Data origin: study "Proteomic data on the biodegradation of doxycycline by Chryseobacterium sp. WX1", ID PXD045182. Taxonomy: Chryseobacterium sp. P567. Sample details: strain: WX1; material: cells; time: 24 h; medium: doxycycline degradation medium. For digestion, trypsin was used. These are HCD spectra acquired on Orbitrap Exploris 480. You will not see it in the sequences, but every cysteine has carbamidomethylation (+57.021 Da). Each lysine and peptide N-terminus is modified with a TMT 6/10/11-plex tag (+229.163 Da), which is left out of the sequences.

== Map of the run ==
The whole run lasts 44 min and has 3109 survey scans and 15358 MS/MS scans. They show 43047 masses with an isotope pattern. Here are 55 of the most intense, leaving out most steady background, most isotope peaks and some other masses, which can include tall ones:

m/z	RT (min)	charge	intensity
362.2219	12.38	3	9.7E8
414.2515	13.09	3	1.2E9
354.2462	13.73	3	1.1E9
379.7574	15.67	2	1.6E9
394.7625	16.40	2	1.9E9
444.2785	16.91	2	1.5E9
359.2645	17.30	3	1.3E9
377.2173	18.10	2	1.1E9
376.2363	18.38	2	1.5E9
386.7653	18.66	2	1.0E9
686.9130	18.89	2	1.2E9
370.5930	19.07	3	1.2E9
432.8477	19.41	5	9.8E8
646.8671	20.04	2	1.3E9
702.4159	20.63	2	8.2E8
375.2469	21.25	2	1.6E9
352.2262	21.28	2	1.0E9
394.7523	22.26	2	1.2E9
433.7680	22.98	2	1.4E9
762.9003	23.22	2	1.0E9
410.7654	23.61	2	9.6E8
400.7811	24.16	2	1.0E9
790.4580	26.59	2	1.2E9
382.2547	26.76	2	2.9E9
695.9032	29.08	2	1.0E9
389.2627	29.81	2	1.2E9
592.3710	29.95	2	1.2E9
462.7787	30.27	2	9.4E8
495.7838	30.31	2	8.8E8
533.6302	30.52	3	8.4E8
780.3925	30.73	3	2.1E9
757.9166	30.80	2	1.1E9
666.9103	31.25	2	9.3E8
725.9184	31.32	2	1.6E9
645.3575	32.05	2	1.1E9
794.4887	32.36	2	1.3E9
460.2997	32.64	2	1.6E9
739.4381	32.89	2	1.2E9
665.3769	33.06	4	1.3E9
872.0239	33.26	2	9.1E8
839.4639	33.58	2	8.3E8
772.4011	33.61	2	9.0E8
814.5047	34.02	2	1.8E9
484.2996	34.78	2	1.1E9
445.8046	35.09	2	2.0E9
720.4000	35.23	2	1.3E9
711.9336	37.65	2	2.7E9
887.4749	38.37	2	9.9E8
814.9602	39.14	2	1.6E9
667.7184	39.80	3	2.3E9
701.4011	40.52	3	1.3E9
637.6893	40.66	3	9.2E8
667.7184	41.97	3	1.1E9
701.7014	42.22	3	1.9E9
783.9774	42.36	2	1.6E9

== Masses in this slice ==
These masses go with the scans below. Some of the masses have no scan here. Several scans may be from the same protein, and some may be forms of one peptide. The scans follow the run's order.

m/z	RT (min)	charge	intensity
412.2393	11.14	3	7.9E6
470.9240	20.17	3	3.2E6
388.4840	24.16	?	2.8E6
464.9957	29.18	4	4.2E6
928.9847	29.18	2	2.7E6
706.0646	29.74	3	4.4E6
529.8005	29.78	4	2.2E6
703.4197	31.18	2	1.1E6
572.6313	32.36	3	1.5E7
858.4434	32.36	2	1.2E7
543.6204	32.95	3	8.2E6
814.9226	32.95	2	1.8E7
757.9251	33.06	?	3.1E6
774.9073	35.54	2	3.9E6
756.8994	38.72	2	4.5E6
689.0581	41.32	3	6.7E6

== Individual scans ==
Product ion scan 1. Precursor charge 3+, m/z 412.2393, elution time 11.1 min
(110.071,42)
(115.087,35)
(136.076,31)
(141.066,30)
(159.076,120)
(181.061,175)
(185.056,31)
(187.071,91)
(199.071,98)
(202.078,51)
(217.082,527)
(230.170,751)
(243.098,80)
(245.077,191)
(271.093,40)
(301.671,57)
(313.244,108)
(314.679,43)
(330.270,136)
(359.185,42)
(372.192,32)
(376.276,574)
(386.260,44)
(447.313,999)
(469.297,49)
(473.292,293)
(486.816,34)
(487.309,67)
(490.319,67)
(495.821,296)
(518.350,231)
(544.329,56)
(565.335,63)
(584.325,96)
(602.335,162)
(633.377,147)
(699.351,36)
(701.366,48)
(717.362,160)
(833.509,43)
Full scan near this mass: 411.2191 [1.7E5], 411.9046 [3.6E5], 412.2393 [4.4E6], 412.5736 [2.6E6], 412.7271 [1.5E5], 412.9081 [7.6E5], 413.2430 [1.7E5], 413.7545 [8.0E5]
Sequences that fit:
- TEAADAAK, probability 0.80
Source protein: Bacillithiol biosynthesis deacetylase BshB1 (bshB1, A0A411DHX9, Chryseobacterium indologenes), if the peptide is right
Peaks accounted for:
376.28,y1
447.31,y2
518.35,y3
633.38,y4
602.34,b4
717.36,b5
584.33,b4-H2O
699.35,b5-H2O
230.17,cleaved tag

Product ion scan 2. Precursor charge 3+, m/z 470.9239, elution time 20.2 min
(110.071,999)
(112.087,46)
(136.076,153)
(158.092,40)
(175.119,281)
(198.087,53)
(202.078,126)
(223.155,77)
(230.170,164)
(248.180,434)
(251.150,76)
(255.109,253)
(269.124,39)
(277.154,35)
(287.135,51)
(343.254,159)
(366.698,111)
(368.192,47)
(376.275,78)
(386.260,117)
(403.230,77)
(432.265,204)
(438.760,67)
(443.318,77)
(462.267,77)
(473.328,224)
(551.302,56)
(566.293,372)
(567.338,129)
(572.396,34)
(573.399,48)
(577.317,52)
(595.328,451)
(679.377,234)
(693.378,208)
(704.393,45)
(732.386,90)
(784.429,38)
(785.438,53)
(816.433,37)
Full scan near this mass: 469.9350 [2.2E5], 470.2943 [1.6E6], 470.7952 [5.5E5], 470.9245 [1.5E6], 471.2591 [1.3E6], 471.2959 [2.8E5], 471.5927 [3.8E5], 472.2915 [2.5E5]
Sequences that fit:
- TTYHIYVER, probability 0.99
Source protein: NUDIX domain-containing protein (EU348_03555, A0A411DIT4, Chryseobacterium indologenes)
Peaks accounted for:
175.12,y1
403.23,y3
566.29,y4
679.38,y5
816.43,y6
432.27,b2
595.33,b3
732.39,b4
366.70,b4++
158.09,y1-NH3
287.14,y2-NH3
577.32,b3-H2O
567.34,a3
704.39,a4
223.16,HI-CO internal
251.15,HI internal
277.15,IY internal
110.07,imm H
112.09,imm R-NH3
136.08,imm Y
230.17,cleaved tag

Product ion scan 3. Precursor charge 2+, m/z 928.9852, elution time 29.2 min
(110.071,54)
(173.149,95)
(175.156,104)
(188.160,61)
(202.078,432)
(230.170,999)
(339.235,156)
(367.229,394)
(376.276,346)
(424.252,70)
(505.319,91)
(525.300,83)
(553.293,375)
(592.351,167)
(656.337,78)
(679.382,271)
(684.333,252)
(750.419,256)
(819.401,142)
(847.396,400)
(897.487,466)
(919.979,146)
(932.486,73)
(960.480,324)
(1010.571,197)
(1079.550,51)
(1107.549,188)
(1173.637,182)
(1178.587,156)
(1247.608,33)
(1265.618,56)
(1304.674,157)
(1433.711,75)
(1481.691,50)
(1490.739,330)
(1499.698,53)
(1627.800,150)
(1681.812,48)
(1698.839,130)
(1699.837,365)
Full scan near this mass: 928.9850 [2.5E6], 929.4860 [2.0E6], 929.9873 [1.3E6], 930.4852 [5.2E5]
Sequences that fit:
- HGEMYIFASSEK, probability 0.99
Source protein: Molecular chaperone GroES (EU348_12715, A0A411DNQ0, Chryseobacterium indologenes)
Peaks accounted for:
376.28,y1
505.32,y2
592.35,y3
679.38,y4
750.42,y5
897.49,y6
1010.57,y7
1173.64,y8
1304.67,y9
1433.71,y10
1490.74,y11
367.23,b1
424.25,b2
553.29,b3
684.33,b4
847.40,b5
960.48,b6
1107.55,b7
1178.59,b8
1265.62,b9
1481.69,b11
1247.61,b9-H2O
339.24,a1
525.30,a3
656.34,a4
819.40,a5
932.49,a6
1079.55,a7
919.98,parent-H2O++
110.07,imm H
230.17,cleaved tag

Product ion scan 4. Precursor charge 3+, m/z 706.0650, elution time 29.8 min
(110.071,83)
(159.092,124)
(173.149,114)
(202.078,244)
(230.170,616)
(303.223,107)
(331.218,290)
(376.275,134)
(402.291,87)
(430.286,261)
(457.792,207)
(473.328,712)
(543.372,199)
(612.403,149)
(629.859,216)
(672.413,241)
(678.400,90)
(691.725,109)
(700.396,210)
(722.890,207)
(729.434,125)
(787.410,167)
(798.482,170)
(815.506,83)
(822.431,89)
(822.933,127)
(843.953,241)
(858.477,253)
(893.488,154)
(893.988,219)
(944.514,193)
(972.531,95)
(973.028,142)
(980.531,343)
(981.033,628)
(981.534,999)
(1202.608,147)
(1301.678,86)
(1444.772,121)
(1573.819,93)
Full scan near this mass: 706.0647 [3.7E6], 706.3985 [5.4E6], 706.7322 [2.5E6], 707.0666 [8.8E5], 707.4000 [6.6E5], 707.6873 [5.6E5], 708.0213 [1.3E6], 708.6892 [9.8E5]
Sequences that fit:
- TVLEGESQEVWRPK, probability 0.99
Source protein: Bacillithiol biosynthesis deacetylase BshB1 (bshB1, A0A411DHX9, Chryseobacterium indologenes)
Peaks accounted for:
376.28,y1
473.33,y2
815.51,y4
457.79,y5++
629.86,y8++
1444.77,y10
722.89,y10++
1573.82,y11
787.41,y11++
843.95,y12++
893.49,y13++
331.22,b1
430.29,b2
543.37,b3
672.41,b4
729.43,b5
858.48,b6
1202.61,b9
1301.68,b10
822.43,b12++
612.40,y3-NH3
798.48,y4-NH3
303.22,a1
402.29,a2
700.40,parent-NH3+++
159.09,imm W
230.17,cleaved tag
822.93,b12++ isotope
893.99,y13++ isotope

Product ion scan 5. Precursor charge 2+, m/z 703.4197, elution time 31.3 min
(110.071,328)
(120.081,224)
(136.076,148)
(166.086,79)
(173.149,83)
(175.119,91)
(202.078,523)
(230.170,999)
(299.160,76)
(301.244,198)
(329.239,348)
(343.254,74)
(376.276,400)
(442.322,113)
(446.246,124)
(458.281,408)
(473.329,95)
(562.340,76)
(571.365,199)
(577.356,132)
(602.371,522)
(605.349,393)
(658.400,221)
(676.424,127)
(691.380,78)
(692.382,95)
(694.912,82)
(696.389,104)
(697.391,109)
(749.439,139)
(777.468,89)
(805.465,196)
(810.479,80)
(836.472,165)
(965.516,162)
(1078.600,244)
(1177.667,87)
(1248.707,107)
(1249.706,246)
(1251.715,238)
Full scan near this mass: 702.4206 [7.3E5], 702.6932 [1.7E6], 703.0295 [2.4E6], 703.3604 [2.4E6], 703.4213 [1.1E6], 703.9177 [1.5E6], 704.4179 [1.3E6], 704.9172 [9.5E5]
Sequences that fit: unidentified

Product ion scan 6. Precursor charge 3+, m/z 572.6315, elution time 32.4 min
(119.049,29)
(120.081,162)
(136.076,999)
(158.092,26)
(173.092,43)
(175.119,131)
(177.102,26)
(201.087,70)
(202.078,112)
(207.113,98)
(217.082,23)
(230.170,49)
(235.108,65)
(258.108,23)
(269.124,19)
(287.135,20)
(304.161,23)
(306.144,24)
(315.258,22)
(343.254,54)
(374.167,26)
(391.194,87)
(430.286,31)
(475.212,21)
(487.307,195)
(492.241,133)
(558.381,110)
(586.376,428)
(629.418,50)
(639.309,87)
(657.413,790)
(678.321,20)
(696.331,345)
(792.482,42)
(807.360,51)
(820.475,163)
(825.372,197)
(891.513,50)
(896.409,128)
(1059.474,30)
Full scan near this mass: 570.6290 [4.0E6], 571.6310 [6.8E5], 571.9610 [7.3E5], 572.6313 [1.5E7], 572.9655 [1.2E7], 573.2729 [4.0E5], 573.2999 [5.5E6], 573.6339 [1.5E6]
Sequences that fit:
- LSGVAYAEGFTSER, probability 0.99
Source protein: Bacillithiol biosynthesis deacetylase BshB1 (bshB1, A0A411DHX9, Chryseobacterium indologenes)
Peaks accounted for:
175.12,y1
304.16,y2
391.19,y3
492.24,y4
639.31,y5
696.33,y6
825.37,y7
896.41,y8
1059.47,y9
343.25,b1
430.29,b2
487.31,b3
586.38,b4
657.41,b5
820.48,b6
891.51,b7
158.09,y1-NH3
287.14,y2-NH3
374.17,y3-NH3
475.21,y4-NH3
678.32,y6-H2O
807.36,y7-H2O
315.26,a1
558.38,a4
629.42,a5
792.48,a6
173.09,AE-CO internal
201.09,AE internal
207.11,AY-CO internal
217.08,SE internal
235.11,AY internal
258.11,AEG internal
306.14,AYA internal
120.08,imm F
136.08,imm Y
230.17,cleaved tag

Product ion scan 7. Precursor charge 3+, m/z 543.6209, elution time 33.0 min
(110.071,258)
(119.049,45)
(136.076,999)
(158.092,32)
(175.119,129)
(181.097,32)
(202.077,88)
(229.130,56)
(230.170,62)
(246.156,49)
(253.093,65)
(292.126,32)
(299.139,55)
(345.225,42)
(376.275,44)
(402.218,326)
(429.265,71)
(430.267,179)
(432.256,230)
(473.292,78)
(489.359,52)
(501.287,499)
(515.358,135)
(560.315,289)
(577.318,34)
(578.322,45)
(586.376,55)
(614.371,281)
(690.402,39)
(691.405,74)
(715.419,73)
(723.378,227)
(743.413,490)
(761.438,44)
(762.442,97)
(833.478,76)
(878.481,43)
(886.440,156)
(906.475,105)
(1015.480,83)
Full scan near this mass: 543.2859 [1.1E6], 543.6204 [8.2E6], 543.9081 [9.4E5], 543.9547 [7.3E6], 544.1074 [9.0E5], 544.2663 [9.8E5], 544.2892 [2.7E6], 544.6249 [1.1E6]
Sequences that fit:
- GDVIEYYQSVAR, probability 0.99
Source protein: a variant or close relative of DNA ligase (ATP) (ligD, A0AAD0YWT0, Chryseobacterium indologenes)
Peaks accounted for:
175.12,y1
246.16,y2
345.23,y3
432.26,y4
560.32,y5
723.38,y6
886.44,y7
1015.48,y8
402.22,b2
501.29,b3
614.37,b4
743.41,b5
906.48,b6
158.09,y1-NH3
229.13,y2-NH3
473.29,a3
586.38,a4
715.42,a5
878.48,a6
292.13,YQ internal
136.08,imm Y
230.17,cleaved tag

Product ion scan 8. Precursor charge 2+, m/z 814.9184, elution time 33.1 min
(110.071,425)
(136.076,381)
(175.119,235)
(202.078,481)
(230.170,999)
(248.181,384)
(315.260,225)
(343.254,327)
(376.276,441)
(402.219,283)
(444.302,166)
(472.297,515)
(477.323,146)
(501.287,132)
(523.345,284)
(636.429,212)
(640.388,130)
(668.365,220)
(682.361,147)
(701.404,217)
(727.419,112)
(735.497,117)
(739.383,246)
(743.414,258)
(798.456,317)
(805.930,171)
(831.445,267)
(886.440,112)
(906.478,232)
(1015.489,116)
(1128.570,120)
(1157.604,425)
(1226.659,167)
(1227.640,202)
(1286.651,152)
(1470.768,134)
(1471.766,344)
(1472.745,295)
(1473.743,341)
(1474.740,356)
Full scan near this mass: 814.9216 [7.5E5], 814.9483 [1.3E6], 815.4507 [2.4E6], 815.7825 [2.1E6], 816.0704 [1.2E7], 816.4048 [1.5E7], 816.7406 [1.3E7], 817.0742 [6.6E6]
Same neutral mass as scan 7, in a different charge state and at about the same time. Shared peaks include that scan's b2, b3, b5, b6, y1, y7 and y8.
Sequences that fit:
- GDVIEYYQSVAR, probability 0.90
Source protein: a variant or close relative of DNA ligase (ATP) (ligD, A0AAD0YWT0, Chryseobacterium indologenes)
Peaks accounted for:
175.12,y1
886.44,y7
1015.49,y8
1128.57,y9
1227.64,y10
402.22,b2
501.29,b3
743.41,b5
906.48,b6
805.93,parent-H2O++
136.08,imm Y
230.17,cleaved tag

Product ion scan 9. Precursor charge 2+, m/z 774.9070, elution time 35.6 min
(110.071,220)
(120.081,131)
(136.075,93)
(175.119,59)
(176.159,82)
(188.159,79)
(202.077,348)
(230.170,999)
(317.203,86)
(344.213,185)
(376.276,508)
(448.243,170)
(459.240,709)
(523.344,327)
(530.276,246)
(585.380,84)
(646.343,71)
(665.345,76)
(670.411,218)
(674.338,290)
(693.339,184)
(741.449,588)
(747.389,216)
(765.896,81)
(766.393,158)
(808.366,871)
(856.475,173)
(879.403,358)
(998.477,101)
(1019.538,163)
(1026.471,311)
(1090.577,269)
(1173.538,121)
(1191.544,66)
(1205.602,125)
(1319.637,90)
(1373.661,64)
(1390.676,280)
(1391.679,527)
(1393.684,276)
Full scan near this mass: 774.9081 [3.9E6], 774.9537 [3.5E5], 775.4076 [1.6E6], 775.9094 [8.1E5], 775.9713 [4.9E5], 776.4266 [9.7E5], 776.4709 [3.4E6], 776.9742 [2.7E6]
Sequences that fit:
- NDAYDAFFK, probability 0.99
Source protein: Bacteroides conjugative transposon TraM protein (SAMN05421785_11283, A0A1N7QJ96, Chryseobacterium gambrini)
Peaks accounted for:
376.28,y1
523.34,y2
670.41,y3
741.45,y4
856.48,y5
1019.54,y6
1090.58,y7
1205.60,y8
344.21,b1
459.24,b2
530.28,b3
693.34,b4
808.37,b5
879.40,b6
1026.47,b7
1173.54,b8
665.35,a4
998.48,a7
765.90,parent-H2O++
766.39,parent-NH3++
120.08,imm F
136.08,imm Y
230.17,cleaved tag

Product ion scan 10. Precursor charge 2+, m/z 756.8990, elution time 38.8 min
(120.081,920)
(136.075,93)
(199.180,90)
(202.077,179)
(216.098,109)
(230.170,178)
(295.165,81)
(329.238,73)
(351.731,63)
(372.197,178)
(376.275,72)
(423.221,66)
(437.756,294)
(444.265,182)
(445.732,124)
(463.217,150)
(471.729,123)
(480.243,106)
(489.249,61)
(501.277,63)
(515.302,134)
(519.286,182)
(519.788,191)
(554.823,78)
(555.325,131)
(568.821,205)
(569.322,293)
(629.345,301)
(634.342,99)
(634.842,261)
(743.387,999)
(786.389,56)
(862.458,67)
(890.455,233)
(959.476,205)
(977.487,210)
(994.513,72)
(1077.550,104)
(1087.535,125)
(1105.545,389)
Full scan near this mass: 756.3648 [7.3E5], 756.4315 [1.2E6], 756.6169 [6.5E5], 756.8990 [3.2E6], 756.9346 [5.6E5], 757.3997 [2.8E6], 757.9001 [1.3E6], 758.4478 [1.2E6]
Sequences that fit:
- VDANNFSQIIY, probability 0.99
Source protein: Vgr family protein (EU348_04380, A0A411DJ85, Chryseobacterium indologenes)
Peaks accounted for:
295.17,y2
329.24,b1
444.27,b2
515.30,b3
629.35,b4
743.39,b5
890.46,b6
977.49,b7
1105.55,b8
959.48,b7-H2O
1087.54,b8-H2O
862.46,a6
1077.55,a8
216.10,SQ internal
120.08,imm F
136.08,imm Y
230.17,cleaved tag

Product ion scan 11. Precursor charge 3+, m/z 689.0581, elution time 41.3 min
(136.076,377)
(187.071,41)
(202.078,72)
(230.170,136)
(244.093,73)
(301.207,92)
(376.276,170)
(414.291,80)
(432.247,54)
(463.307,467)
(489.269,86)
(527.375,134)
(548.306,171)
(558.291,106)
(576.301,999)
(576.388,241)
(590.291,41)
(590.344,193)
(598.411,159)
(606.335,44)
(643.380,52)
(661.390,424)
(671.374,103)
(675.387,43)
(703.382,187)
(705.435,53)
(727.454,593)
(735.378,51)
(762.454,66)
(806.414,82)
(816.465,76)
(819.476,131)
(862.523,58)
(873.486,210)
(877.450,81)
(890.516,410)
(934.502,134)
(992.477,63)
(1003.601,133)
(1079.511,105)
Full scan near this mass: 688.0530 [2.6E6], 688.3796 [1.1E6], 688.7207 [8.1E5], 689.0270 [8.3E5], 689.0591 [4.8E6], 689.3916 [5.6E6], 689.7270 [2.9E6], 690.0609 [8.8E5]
Sequences that fit:
- ALIAEYLQN[+0.9840]GGEISK, probability 0.99
Source protein: NifU family protein (EU348_05985, A0A411DK67, Chryseobacterium indologenes)
Peaks accounted for:
376.28,y1
463.31,y2
576.39,y3
705.44,y4
762.45,y5
819.48,y6
934.50,y7
301.21,b1
414.29,b2
527.38,b3
598.41,b4
727.45,b5
890.52,b6
1003.60,b7
862.52,a6
187.07,GE internal
244.09,QN[+0.9840] internal
136.08,imm Y
230.17,cleaved tag

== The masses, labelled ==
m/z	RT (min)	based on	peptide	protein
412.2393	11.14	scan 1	TEAADAAK (uncertain)	bshB1, if the peptide is right
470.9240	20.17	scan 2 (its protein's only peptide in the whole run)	TTYHIYVER	NUDIX domain-containing protein (A0A411DIT4) (rests on one peptide)
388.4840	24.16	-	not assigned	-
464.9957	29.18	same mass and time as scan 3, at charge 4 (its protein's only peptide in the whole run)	HGEMYIFASSEK	Molecular chaperone GroES (A0A411DNQ0) (rests on one peptide)
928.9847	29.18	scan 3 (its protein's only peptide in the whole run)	HGEMYIFASSEK	Molecular chaperone GroES (A0A411DNQ0) (rests on one peptide)
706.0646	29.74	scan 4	TVLEGESQEVWRPK	bshB1
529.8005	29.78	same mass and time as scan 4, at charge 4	TVLEGESQEVWRPK	bshB1
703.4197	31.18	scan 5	not assigned	-
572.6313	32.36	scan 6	LSGVAYAEGFTSER	bshB1
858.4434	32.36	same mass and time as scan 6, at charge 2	LSGVAYAEGFTSER	bshB1
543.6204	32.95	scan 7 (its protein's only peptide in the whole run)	GDVIEYYQSVAR	a variant or close relative of ligD (rests on one peptide)
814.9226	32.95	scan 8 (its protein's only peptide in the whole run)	GDVIEYYQSVAR	a variant or close relative of ligD (rests on one peptide)
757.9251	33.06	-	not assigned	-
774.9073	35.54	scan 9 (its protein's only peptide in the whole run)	NDAYDAFFK	Bacteroides conjugative transposon TraM protein (A0A1N7QJ96) (rests on one peptide)
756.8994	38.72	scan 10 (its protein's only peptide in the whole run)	VDANNFSQIIY	Vgr family protein (A0A411DJ85) (rests on one peptide)
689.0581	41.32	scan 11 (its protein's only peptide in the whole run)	ALIAEYLQN[+0.9840]GGEISK	NifU family protein (A0A411DK67) (rests on one peptide)

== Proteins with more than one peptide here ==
- Scans 4 and 6: 2 peptides of Bacillithiol biosynthesis deacetylase BshB1 (bshB1, A0A411DHX9, Chryseobacterium indologenes). These scans cover residues 133-146 and 214-227 of its 239 residues. Scan 1 may belong here too.